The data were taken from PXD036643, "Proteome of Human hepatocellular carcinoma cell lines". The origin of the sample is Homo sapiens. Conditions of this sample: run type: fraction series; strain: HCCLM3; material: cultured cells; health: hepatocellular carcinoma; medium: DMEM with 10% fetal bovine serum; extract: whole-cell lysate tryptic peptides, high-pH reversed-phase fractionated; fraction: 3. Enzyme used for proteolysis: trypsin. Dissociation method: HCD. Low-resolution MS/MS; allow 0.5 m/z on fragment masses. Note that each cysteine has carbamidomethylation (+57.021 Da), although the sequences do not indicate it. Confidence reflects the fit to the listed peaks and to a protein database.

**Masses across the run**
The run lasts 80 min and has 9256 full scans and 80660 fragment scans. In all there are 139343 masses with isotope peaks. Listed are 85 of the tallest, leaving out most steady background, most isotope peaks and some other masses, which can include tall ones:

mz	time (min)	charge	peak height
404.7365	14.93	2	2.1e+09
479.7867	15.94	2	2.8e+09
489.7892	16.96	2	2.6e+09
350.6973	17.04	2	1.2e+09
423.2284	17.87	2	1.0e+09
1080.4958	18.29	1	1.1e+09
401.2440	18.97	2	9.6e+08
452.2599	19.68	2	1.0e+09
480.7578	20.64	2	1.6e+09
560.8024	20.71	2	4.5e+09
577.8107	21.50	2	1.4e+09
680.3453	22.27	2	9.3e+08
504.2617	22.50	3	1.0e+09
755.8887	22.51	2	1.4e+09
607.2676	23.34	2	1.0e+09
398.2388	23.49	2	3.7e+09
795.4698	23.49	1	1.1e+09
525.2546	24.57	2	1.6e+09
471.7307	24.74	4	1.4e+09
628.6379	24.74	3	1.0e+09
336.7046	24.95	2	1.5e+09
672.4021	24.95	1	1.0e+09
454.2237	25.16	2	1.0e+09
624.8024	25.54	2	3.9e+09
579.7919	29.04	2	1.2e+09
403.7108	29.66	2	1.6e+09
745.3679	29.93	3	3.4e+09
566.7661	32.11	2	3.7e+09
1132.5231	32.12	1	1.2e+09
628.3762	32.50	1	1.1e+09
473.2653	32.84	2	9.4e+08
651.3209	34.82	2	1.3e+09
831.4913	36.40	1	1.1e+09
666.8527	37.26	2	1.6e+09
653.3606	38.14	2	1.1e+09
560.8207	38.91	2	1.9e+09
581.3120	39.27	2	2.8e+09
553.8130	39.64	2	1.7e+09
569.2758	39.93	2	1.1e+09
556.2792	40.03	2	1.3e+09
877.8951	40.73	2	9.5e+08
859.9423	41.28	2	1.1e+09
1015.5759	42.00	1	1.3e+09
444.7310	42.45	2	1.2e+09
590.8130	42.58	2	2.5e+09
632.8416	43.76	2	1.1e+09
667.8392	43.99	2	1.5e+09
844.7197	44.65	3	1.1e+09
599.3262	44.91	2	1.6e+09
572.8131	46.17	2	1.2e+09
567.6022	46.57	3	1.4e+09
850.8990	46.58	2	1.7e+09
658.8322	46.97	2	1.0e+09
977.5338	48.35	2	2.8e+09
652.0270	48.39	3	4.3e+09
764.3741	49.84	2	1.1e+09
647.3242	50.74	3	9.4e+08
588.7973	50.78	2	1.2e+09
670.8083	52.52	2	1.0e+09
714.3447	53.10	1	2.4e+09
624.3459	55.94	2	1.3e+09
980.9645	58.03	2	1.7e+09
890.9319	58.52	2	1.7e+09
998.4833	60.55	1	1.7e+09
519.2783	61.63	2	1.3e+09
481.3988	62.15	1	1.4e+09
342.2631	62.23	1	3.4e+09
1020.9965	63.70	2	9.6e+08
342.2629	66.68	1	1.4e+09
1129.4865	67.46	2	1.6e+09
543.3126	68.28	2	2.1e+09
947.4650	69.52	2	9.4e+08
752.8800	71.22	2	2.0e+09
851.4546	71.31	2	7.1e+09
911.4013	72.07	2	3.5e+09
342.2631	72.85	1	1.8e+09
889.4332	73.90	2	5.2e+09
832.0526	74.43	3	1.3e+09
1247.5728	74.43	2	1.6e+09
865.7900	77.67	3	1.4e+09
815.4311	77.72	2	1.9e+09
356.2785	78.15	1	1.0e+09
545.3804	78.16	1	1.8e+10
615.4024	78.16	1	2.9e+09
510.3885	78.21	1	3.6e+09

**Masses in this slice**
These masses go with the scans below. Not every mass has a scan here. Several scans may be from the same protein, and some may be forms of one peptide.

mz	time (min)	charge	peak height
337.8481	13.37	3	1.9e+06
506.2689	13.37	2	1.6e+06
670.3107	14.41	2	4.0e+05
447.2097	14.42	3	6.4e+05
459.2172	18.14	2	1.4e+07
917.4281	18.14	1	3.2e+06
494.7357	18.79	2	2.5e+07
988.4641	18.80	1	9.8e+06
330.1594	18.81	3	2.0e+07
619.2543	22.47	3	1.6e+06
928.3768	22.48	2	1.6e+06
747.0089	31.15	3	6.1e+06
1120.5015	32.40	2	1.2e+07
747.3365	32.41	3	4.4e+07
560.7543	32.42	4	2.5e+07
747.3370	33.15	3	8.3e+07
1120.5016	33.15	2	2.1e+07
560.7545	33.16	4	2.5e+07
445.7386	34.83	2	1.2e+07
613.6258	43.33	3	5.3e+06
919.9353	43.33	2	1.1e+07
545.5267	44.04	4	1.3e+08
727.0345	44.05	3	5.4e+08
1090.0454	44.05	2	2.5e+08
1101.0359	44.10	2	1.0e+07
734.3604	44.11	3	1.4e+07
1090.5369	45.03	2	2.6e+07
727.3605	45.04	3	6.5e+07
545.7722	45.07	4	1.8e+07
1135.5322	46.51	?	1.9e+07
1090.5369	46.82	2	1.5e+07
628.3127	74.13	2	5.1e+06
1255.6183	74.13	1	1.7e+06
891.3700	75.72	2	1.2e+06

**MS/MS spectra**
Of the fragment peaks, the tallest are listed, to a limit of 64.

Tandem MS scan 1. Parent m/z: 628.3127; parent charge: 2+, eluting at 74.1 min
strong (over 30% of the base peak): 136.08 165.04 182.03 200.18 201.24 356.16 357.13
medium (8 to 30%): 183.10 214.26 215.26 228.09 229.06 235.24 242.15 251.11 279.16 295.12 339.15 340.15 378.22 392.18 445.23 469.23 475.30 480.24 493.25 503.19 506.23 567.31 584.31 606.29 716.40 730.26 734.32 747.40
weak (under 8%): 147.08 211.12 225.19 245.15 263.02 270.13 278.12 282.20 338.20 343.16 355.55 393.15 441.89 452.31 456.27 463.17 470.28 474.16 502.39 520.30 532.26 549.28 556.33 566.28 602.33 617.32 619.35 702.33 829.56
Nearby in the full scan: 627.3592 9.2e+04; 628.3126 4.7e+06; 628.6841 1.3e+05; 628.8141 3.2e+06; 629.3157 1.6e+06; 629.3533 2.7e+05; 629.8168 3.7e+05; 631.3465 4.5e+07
Peaks accounted for: {"182.03": "y1", "295.12": "y2", "228.09": "b2", "356.16": "b3", "469.23": "b4", "584.31": "b5", "747.40": "b6", "165.04": "y1-NH3", "278.12": "y2-NH3", "392.18": "y3-H2O", "211.12": "b2-NH3", "338.20": "b3-H2O", "339.15": "b3-NH3", "452.31": "b4-NH3", "566.28": "b5-H2O", "567.31": "b5-NH3", "730.26": "b6-NH3", "200.18": "a2", "619.35": "prec-H2O++", "136.08": "imm Y", "470.28": "b4 iso1"}
Hits:
  NLQLDYVDLY [near certain]

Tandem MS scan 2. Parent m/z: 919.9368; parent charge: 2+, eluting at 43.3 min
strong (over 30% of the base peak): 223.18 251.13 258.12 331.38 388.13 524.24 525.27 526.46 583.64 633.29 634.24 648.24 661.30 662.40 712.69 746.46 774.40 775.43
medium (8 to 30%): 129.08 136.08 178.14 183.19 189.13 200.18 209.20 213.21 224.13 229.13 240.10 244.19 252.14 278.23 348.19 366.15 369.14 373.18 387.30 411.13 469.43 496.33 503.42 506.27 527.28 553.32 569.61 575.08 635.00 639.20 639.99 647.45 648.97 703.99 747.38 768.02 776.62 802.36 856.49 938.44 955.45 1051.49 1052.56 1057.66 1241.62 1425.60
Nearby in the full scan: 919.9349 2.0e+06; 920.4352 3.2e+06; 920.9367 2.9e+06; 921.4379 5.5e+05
Peaks accounted for: {"189.13": "y2", "251.13": "b2", "366.15": "b3", "524.24": "b5", "661.30": "b6", "774.40": "b7", "469.43": "b8++", "1051.49": "b9", "648.24": "b11++", "348.19": "b3-H2O", "506.27": "b5-H2O", "223.18": "a2", "496.33": "a5", "633.29": "a6", "136.08": "imm Y"}
Hits:
  HIDSAHLYNNEEQVGL [near certain]

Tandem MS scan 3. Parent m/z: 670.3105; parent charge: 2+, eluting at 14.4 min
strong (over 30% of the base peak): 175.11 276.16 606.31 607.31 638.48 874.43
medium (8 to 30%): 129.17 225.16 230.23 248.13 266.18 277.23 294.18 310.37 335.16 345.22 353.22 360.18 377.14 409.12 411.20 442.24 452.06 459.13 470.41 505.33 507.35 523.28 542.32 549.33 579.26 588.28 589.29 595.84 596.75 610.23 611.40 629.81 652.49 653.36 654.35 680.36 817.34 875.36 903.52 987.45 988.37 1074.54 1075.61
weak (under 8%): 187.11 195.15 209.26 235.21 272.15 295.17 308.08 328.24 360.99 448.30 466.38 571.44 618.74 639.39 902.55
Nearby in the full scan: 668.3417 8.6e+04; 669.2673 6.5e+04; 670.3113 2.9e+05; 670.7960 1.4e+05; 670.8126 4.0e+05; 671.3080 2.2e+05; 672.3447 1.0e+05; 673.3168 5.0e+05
Peaks accounted for: {"175.11": "y1", "276.16": "y2", "549.33": "y5", "680.36": "y6", "817.34": "y7", "874.43": "y8", "987.45": "y9", "1074.54": "y10", "606.31": "y11++", "129.17": "b2", "266.18": "b3", "353.22": "b4", "466.38": "b5", "523.28": "b6", "248.13": "b3-H2O", "335.16": "b4-H2O", "448.30": "b5-H2O", "505.33": "b6-H2O", "875.36": "y8 iso1", "988.37": "y9 iso1", "1075.61": "y10 iso1"}
Hits:
  GAHSLGHMSADTR [near certain]

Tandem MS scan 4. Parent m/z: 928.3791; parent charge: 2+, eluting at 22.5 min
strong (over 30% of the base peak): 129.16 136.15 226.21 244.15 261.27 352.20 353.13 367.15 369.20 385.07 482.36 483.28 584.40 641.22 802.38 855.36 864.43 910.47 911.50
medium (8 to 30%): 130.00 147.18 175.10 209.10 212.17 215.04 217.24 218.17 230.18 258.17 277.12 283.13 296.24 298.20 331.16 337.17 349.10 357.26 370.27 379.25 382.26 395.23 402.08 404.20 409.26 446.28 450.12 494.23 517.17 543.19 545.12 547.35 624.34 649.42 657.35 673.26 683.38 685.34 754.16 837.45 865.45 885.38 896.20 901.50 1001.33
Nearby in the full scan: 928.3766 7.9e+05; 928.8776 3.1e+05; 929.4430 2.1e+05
Peaks accounted for: {"147.18": "y1", "261.27": "y2", "584.40": "y4", "641.22": "y5", "385.07": "b3", "545.12": "b4", "673.26": "b5", "802.38": "b6", "1001.33": "b9", "129.16": "y1-H2O", "624.34": "y5-NH3", "837.45": "y7-H2O", "230.18": "b2-H2O", "367.15": "b3-H2O", "357.26": "a3", "517.17": "a4", "855.36": "y7 or b7-H2O", "136.15": "imm Y"}
Hits:
  CSHCQEAGATLGCYNK [near certain]

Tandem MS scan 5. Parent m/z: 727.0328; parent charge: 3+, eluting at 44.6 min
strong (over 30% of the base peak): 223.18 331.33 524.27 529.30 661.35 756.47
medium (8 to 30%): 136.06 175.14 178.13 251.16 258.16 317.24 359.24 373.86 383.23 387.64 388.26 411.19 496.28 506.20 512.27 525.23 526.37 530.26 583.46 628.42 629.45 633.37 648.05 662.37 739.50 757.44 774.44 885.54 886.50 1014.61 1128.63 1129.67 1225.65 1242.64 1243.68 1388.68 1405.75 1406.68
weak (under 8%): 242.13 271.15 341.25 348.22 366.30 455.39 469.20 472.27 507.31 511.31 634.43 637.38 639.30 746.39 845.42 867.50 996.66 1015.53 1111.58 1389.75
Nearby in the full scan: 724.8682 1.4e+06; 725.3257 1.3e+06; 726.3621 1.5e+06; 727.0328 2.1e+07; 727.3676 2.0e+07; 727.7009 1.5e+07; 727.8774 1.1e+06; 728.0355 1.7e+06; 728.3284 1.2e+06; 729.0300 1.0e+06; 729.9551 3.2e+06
Relative to scan 2, this peptide measures about 340.22 Da heavier. Shared peaks include scan 2's b2, b3, b5, b6, b7, b8++ and b11++. Shifted by that mass: scan 2's y2 to 529.30 (y5 here).
Peaks accounted for: {"175.14": "y1", "359.24": "y3", "472.27": "y4", "529.30": "y5", "628.42": "y6", "756.47": "y7", "885.54": "y8", "1014.61": "y9", "1128.63": "y10", "1242.64": "y11", "1405.75": "y12", "251.16": "b2", "366.30": "b3", "524.27": "b5", "661.35": "b6", "331.33": "b6++", "774.44": "b7", "387.64": "b7++", "469.20": "b8++", "583.46": "b10++", "648.05": "b11++", "271.15": "y2-NH3", "341.25": "y3-H2O", "455.39": "y4-NH3", "511.31": "y5-H2O", "739.50": "y7-NH3", "867.50": "y8-H2O", "996.66": "y9-H2O", "1111.58": "y10-NH3", "1225.65": "y11-NH3", "1388.68": "y12-NH3", "348.22": "b3-H2O", "506.20": "b5-H2O", "845.42": "b15-H2O++", "223.18": "a2", "496.28": "a5", "633.37": "a6", "746.39": "a7", "136.06": "imm Y", "507.31": "b5-H2O iso1", "525.23": "b5 iso1", "530.26": "y5 iso1", "629.45": "y6 iso1", "662.37": "b6 iso1", "757.44": "y7 iso1", "886.50": "y8 iso1", "1015.53": "y9 iso1", "1129.67": "y10 iso1", "1243.68": "y11 iso1", "1389.75": "y12-NH3 iso1", "1406.68": "y12 iso1"}
Hits:
  HIDSAHLYNNEEQVGLAIR [near certain]

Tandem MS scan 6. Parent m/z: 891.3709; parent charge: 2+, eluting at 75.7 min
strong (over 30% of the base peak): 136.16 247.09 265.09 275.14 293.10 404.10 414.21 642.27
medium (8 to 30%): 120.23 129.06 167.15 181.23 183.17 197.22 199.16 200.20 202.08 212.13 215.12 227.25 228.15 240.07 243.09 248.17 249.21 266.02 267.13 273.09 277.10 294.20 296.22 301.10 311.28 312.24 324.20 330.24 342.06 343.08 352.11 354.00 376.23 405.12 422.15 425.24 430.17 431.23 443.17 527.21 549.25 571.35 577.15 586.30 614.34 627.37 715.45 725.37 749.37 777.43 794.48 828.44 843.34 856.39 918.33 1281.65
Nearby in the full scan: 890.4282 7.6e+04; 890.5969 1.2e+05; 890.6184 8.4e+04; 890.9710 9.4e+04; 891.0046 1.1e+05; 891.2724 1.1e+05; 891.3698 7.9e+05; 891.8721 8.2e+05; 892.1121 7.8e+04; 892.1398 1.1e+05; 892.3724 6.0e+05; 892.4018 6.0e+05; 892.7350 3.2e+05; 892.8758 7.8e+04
Peaks accounted for: {"342.06": "y2", "642.27": "y4", "918.33": "y6", "293.10": "b2", "422.15": "b3", "275.14": "b2-H2O", "404.10": "b3-H2O", "265.09": "a2", "120.23": "imm F", "136.16": "imm Y"}
Hits:
  EYELESLFEHYCY [likely]

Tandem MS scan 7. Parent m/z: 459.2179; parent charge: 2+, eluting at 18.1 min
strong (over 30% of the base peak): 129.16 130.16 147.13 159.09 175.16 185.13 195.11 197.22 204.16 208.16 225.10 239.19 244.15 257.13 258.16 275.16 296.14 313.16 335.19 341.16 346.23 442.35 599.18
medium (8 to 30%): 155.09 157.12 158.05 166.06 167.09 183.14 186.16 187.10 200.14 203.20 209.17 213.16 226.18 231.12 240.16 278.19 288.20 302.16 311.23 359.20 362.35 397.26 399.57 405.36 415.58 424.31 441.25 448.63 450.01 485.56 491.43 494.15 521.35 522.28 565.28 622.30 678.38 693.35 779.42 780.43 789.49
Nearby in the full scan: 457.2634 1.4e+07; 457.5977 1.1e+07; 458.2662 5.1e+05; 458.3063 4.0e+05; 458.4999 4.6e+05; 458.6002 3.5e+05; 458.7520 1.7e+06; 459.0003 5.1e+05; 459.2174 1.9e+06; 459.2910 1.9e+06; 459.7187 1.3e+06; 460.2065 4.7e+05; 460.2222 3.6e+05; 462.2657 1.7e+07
Peaks accounted for: {"147.13": "y1", "204.16": "y2", "335.19": "y3", "521.35": "y4", "622.30": "y5", "693.35": "y6", "225.10": "b2", "296.14": "b3", "397.26": "b4", "129.16": "y1-H2O", "187.10": "y2-NH3", "278.19": "b3-H2O", "565.28": "b5-H2O", "197.22": "a2", "159.09": "imm W"}
Hits:
  SHATWMGK [near certain]

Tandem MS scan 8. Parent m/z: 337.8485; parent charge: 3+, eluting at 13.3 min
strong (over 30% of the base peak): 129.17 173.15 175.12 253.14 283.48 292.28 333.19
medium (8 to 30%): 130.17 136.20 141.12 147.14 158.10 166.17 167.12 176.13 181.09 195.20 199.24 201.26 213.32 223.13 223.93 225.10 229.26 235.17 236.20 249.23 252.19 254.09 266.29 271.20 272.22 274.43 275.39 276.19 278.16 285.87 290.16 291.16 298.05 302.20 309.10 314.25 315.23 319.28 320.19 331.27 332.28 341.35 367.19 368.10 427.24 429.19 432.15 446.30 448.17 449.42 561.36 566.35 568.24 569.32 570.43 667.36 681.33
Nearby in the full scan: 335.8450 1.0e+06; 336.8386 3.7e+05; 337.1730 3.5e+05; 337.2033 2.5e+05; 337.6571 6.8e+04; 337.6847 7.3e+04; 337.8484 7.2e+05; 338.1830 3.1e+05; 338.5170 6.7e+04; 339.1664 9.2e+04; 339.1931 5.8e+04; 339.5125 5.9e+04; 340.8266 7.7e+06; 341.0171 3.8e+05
Peaks accounted for: {"175.12": "y1", "331.27": "y2", "446.30": "y3", "292.28": "y4++", "201.26": "b2", "314.25": "b3", "566.35": "b5", "681.33": "b6", "173.15": "a2", "429.19": "b4 or y3-NH3"}
Hits:
  ISLDHDRR [near certain]

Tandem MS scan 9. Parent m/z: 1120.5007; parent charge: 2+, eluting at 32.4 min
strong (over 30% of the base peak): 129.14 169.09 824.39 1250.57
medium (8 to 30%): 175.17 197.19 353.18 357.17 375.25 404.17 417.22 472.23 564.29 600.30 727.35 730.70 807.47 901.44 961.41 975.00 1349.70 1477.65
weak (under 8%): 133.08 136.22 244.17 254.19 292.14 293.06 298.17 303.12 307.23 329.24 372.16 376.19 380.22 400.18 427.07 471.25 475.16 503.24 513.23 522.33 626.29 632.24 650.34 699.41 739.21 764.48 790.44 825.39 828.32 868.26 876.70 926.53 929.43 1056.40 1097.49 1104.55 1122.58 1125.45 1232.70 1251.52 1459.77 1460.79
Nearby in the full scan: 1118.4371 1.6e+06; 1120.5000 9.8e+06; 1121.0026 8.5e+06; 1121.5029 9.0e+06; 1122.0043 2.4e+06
Peaks accounted for: {"175.17": "y1", "303.12": "y2", "417.22": "y3", "564.29": "y4", "727.35": "y5", "824.39": "y6", "961.41": "y7", "1250.57": "y9", "1349.70": "y10", "1477.65": "y11", "926.53": "y14++", "975.00": "y15++", "292.14": "b2", "400.18": "y3-NH3", "807.47": "y6-NH3", "1104.55": "y8-NH3", "1459.77": "y11-H2O", "372.16": "b3-NH3", "471.25": "b4-NH3", "825.39": "y6 iso1", "1460.79": "y11-H2O iso1"}
Hits:
  YKPVCN(deam)QVECHPYFNQR [very likely]

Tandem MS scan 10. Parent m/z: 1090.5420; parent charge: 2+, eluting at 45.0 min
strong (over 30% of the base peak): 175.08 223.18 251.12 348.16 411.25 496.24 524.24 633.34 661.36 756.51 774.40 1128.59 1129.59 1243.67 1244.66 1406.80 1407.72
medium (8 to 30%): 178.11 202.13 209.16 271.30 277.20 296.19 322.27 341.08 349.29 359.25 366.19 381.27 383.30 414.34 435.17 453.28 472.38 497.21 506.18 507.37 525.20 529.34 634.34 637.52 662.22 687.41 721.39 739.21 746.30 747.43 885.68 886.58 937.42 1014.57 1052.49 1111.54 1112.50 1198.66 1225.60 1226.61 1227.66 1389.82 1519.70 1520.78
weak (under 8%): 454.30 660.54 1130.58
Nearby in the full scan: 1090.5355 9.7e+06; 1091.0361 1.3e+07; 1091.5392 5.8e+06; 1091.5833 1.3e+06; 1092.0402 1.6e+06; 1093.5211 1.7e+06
Against scan 5, this peptide measures about 0.99 Da heavier. Shared peaks include that scan's b7, y1, y3, y4, y5, y7, y9 and y10.
Peaks accounted for: {"175.08": "y1", "359.25": "y3", "472.38": "y4", "529.34": "y5", "756.51": "y7", "1014.57": "y9", "1128.59": "y10", "1243.67": "y11", "1406.80": "y12", "1519.70": "y13", "251.12": "b2", "366.19": "b3", "453.28": "b4", "524.24": "b5", "661.36": "b6", "774.40": "b7", "937.42": "b8", "1052.49": "b9", "1111.54": "y10-NH3", "1225.60": "y11-H2O", "1226.61": "y11-NH3", "348.16": "b3-H2O", "435.17": "b4-H2O", "506.18": "b5-H2O", "223.18": "a2", "496.24": "a5", "633.34": "a6", "525.20": "b5 iso1", "662.22": "b6 iso1", "1112.50": "y10-NH3 iso1", "1129.59": "y10 iso1", "1227.66": "y11-NH3 iso1", "1244.66": "y11 iso1", "1407.72": "y12 iso1", "1520.78": "y13 iso1"}
Hits:
  HIDSAHLYN(deam)NEEQVGLAIR [very likely]
  HIDSAHLYNN(deam)EEQVGLAIR [long shot]

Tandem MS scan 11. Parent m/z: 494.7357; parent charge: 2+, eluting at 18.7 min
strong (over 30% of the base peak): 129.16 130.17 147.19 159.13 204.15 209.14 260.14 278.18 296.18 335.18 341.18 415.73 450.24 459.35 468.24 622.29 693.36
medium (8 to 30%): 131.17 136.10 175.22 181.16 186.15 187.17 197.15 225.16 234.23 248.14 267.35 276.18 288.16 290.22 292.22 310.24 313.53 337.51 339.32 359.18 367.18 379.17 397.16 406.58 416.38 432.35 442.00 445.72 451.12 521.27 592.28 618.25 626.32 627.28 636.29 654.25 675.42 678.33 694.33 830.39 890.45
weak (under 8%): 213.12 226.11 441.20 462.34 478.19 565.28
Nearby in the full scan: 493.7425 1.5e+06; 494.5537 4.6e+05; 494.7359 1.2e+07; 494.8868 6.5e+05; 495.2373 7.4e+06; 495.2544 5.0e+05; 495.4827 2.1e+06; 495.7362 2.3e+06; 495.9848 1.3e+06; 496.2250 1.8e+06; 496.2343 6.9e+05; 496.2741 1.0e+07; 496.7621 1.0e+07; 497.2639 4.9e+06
Compared with scan 7, the neutral mass is about 71.04 Da heavier. Recurring here: scan 7's y1, y2, y3, y4, y5 and y6. Shifted by that mass: that scan's b2 to 296.18 (b3 here), b3 to 367.18 (b4 here), b4 to 468.24 (b5 here).
Peaks accounted for: {"147.19": "y1", "204.15": "y2", "335.18": "y3", "521.27": "y4", "622.29": "y5", "693.36": "y6", "830.39": "y7", "415.73": "y7++", "459.35": "y8++", "296.18": "b3", "367.18": "b4", "468.24": "b5", "654.25": "b6", "129.16": "y1-H2O", "186.15": "y2-H2O", "278.18": "b3-H2O", "636.29": "b6-H2O", "626.32": "a6", "450.24": "b5-H2O or y8-H2O++", "694.33": "y6 iso1"}
Hits:
  ASHATWMGK [near certain]

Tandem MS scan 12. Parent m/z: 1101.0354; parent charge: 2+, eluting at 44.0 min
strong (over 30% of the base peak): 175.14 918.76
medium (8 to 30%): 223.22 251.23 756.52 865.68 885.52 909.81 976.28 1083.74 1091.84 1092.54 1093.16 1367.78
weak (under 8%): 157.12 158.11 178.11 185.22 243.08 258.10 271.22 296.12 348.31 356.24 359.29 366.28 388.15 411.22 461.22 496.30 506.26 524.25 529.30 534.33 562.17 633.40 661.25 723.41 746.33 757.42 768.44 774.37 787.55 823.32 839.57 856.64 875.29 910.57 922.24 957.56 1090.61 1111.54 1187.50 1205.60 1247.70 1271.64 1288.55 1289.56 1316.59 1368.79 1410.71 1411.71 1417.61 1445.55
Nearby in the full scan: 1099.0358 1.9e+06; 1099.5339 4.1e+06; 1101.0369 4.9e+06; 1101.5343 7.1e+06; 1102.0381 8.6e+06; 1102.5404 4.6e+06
Peaks accounted for: none
Hits: no confident match

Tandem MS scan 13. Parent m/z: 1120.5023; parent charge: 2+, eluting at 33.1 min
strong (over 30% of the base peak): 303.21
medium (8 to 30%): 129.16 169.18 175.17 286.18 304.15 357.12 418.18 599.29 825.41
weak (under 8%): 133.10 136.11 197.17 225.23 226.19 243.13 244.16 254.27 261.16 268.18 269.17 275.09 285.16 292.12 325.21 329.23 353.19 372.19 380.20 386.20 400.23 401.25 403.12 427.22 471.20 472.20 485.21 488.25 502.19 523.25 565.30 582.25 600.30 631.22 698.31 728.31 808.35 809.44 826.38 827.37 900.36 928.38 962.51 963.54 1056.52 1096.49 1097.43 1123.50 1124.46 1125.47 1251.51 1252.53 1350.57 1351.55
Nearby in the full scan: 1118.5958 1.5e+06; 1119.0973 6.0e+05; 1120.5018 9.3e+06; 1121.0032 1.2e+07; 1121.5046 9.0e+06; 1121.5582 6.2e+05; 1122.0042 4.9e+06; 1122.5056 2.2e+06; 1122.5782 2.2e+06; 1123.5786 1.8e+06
Same precursor as scan 9. A modification may sit on another residue here, which would move the fragments between the two sites. The peaks in common include that scan's b2, y1 and y2.
Peaks accounted for: {"175.17": "y1", "303.21": "y2", "418.18": "y3", "565.30": "y4", "728.31": "y5", "825.41": "y6", "962.51": "y7", "1251.51": "y9", "1350.57": "y10", "292.12": "b2", "488.25": "b4", "285.16": "y2-H2O", "286.18": "y2-NH3", "400.23": "y3-H2O", "808.35": "y6-NH3", "275.09": "b2-NH3", "372.19": "b3-NH3", "471.20": "b4-NH3", "631.22": "b5-NH3", "472.20": "b4-NH3 iso1", "809.44": "y6-NH3 iso1", "826.38": "y6 iso1", "963.54": "y7 iso1", "1252.53": "y9 iso1", "1351.55": "y10 iso1"}
Hits:
  YKPVCNQVECHPYFN(deam)QR [very likely]

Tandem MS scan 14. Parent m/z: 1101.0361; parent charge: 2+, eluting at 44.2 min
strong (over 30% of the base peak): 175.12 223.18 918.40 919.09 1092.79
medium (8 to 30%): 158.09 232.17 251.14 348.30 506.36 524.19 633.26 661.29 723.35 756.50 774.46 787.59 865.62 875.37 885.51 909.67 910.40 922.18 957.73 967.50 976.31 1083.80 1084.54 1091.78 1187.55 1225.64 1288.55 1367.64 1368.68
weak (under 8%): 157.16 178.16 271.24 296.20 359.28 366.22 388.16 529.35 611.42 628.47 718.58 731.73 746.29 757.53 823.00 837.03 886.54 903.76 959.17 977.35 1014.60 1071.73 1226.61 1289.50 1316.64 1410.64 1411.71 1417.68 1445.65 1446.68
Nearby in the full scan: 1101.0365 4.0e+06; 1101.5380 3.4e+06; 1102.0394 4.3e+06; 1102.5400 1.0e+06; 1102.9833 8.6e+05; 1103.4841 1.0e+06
Peaks accounted for: none
Hits: not identified

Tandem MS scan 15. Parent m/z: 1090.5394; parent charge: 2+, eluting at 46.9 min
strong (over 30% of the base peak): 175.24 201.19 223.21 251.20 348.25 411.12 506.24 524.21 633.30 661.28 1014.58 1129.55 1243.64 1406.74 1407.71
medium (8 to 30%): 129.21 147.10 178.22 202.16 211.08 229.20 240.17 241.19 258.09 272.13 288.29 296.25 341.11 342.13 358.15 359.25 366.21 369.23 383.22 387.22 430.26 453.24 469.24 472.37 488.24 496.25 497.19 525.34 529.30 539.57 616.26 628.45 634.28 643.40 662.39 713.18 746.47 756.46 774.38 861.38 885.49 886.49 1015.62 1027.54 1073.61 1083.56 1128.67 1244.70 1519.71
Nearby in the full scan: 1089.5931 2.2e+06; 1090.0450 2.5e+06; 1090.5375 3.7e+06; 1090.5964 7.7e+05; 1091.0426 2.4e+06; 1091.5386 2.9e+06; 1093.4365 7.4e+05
Same precursor as scan 10, but 2 min later. A modification may sit on another residue here, which would move the fragments between the two sites. The peaks in common include scan 10's y3, y4, y5, y7, y9, y11, y12 and y13.
Peaks accounted for: {"175.24": "y1", "288.29": "y2", "359.25": "y3", "472.37": "y4", "529.30": "y5", "628.45": "y6", "756.46": "y7", "885.49": "y8", "1014.58": "y9", "1129.55": "y10", "1243.64": "y11", "1406.74": "y12", "1519.71": "y13", "251.20": "b2", "366.21": "b3", "453.24": "b4", "524.21": "b5", "661.28": "b6", "774.38": "b7", "348.25": "b3-H2O", "506.24": "b5-H2O", "643.40": "b6-H2O", "223.21": "a2", "496.25": "a5", "633.30": "a6", "746.47": "a7", "525.34": "b5 iso1", "886.49": "y8 iso1", "1015.62": "y9 iso1", "1244.70": "y11 iso1"}
Hits:
  HIDSAHLYNN(deam)EEQVGLAIR [likely]
  HIDSAHLYN(deam)NEEQVGLAIR [long shot]

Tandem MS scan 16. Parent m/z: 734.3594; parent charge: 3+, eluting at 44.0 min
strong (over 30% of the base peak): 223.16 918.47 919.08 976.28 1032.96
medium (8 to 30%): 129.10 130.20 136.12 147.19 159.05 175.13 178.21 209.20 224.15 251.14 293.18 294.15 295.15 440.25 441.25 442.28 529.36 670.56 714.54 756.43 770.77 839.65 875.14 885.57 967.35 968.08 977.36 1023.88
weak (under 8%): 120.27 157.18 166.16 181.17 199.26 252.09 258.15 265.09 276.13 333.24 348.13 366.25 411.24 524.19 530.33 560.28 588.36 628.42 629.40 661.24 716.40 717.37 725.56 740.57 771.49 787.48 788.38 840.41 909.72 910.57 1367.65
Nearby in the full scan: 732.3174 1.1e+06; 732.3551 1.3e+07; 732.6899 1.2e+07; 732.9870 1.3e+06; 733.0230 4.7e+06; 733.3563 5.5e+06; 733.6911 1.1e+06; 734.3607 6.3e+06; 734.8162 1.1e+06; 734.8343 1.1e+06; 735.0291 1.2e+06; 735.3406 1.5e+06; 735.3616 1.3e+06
Against scan 5, the neutral mass is about 21.98 Da heavier. Recurring here: scan 5's b3, b5, b6, y1, y5, y6, y7 and y8.
Peaks accounted for: {"175.13": "y1", "529.36": "y5", "265.09": "y5++", "628.42": "y6", "756.43": "y7", "885.57": "y8", "770.77": "y13++", "839.65": "y14++", "560.28": "y14+++", "875.14": "y15++", "918.47": "y16++", "976.28": "y17++", "1032.96": "y18++", "251.14": "b2", "366.25": "b3", "524.19": "b5", "661.24": "b6", "787.48": "b13++", "157.18": "y1-H2O", "348.13": "b3-H2O", "223.16": "a2", "714.54": "y12++ or b12-H2O++", "136.12": "imm Y"}
Hits:
  HIDSAHLYNNEEQVGLAIR and a sodium ion in place of a proton (+21.982 Da), position not fixed by the fragments [very likely]

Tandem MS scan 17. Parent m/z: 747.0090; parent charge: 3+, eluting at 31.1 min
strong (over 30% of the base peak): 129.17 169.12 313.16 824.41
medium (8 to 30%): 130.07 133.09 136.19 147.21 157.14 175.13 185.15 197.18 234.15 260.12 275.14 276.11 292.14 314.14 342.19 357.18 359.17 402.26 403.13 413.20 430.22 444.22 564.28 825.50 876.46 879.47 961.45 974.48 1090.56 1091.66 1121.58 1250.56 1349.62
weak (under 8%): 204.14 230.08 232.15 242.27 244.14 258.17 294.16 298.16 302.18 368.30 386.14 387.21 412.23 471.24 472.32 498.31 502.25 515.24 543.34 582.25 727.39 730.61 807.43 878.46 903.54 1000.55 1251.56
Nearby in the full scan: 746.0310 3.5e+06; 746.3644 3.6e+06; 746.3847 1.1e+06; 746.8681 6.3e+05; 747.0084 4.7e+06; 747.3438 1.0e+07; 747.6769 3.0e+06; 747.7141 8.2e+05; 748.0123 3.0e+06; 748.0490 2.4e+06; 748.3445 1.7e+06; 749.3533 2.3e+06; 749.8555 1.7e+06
Compared with scan 9, the neutral mass is about 0.98 Da lighter. Recurring here: that scan's b2, y1, y4, y5, y6, y7, y9 and y10.
Peaks accounted for: {"175.13": "y1", "564.28": "y4", "727.39": "y5", "824.41": "y6", "413.20": "y6++", "961.45": "y7", "1121.58": "y8", "1250.56": "y9", "1349.62": "y10", "876.46": "y13++", "974.48": "y15++", "292.14": "b2", "157.14": "y1-H2O", "807.43": "y6-NH3", "275.14": "b2-NH3", "471.24": "b4-NH3", "825.50": "y6 iso1", "1251.56": "y9 iso1"}
Hits:
  YKPVCNQVECHPYFNQR [near certain]

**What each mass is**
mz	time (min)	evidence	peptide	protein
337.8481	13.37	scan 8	ISLDHDRR	LTN1
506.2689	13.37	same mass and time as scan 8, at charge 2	ISLDHDRR	LTN1
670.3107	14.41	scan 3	GAHSLGHMSADTR	TCF20
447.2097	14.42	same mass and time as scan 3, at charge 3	GAHSLGHMSADTR	TCF20
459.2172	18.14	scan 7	SHATWMGK	PEPD
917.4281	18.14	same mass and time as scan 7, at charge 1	SHATWMGK	PEPD
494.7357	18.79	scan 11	ASHATWMGK	PEPD
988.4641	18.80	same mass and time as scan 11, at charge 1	ASHATWMGK	PEPD
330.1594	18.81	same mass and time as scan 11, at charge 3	ASHATWMGK	PEPD
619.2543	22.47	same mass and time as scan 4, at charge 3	CSHCQEAGATLGCYNK	TCF20
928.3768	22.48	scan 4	CSHCQEAGATLGCYNK	TCF20
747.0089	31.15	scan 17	YKPVCNQVECHPYFNQR	AKR1C1 (or a close relative)
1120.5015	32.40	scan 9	YKPVCN(deam)QVECHPYFNQR	AKR1C1 (or a close relative)
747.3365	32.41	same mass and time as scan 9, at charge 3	YKPVCN(deam)QVECHPYFNQR	AKR1C1 (or a close relative)
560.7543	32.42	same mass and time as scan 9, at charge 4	YKPVCN(deam)QVECHPYFNQR	AKR1C1 (or a close relative)
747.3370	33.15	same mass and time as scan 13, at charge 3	YKPVCNQVECHPYFN(deam)QR	AKR1C1 (or a close relative)
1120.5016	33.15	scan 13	YKPVCNQVECHPYFN(deam)QR	AKR1C1 (or a close relative)
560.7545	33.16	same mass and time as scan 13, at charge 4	YKPVCNQVECHPYFN(deam)QR	AKR1C1 (or a close relative)
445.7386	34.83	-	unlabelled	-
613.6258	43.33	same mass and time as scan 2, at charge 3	HIDSAHLYNNEEQVGL	AKR1C1 (or a close relative)
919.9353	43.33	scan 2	HIDSAHLYNNEEQVGL	AKR1C1 (or a close relative)
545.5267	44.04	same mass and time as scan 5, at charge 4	HIDSAHLYNNEEQVGLAIR	AKR1C1 (or a close relative)
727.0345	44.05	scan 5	HIDSAHLYNNEEQVGLAIR	AKR1C1 (or a close relative)
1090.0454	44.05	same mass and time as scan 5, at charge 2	HIDSAHLYNNEEQVGLAIR	AKR1C1 (or a close relative)
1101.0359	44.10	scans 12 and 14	unlabelled	-
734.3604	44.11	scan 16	HIDSAHLYNNEEQVGLAIR + a sodium ion in place of a proton (+21.982 Da) (site open)	AKR1C1 (or a close relative)
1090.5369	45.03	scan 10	HIDSAHLYN(deam)NEEQVGLAIR (site uncertain)	AKR1C1 (or a close relative)
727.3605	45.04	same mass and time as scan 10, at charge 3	HIDSAHLYN(deam)NEEQVGLAIR (site uncertain)	AKR1C1 (or a close relative)
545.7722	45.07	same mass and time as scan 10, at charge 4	HIDSAHLYN(deam)NEEQVGLAIR (site uncertain)	AKR1C1 (or a close relative)
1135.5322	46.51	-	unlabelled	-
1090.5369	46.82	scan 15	HIDSAHLYNN(deam)EEQVGLAIR (site uncertain)	AKR1C1 (or a close relative)
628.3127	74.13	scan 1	NLQLDYVDLY	AKR1C1 (or a close relative)
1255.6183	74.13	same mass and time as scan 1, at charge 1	NLQLDYVDLY	AKR1C1 (or a close relative)
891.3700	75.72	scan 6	EYELESLFEHYCY (uncertain)	PEPD, if the peptide is right

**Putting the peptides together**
- Scans 1, 2, 5, 9, 10, 13, 15, 16 and 17: 4 peptides of Aldo-keto reductase family 1 member C1 (AKR1C1, Q04828). These scans cover residues 48-66, 105-114 and 184-200 of its 323 residues. Each could also come from a close relative.
- Scans 3 and 4: 2 peptides of Transcription factor 20 (TCF20, Q9UGU0). These scans cover residues 881-893 and 1887-1902 of its 1960 residues.
- Scans 7 and 11: 2 peptides of Xaa-Pro dipeptidase (PEPD, P12955). These scans cover residues 102-110 of its 493 residues. Scan 6 may belong here too.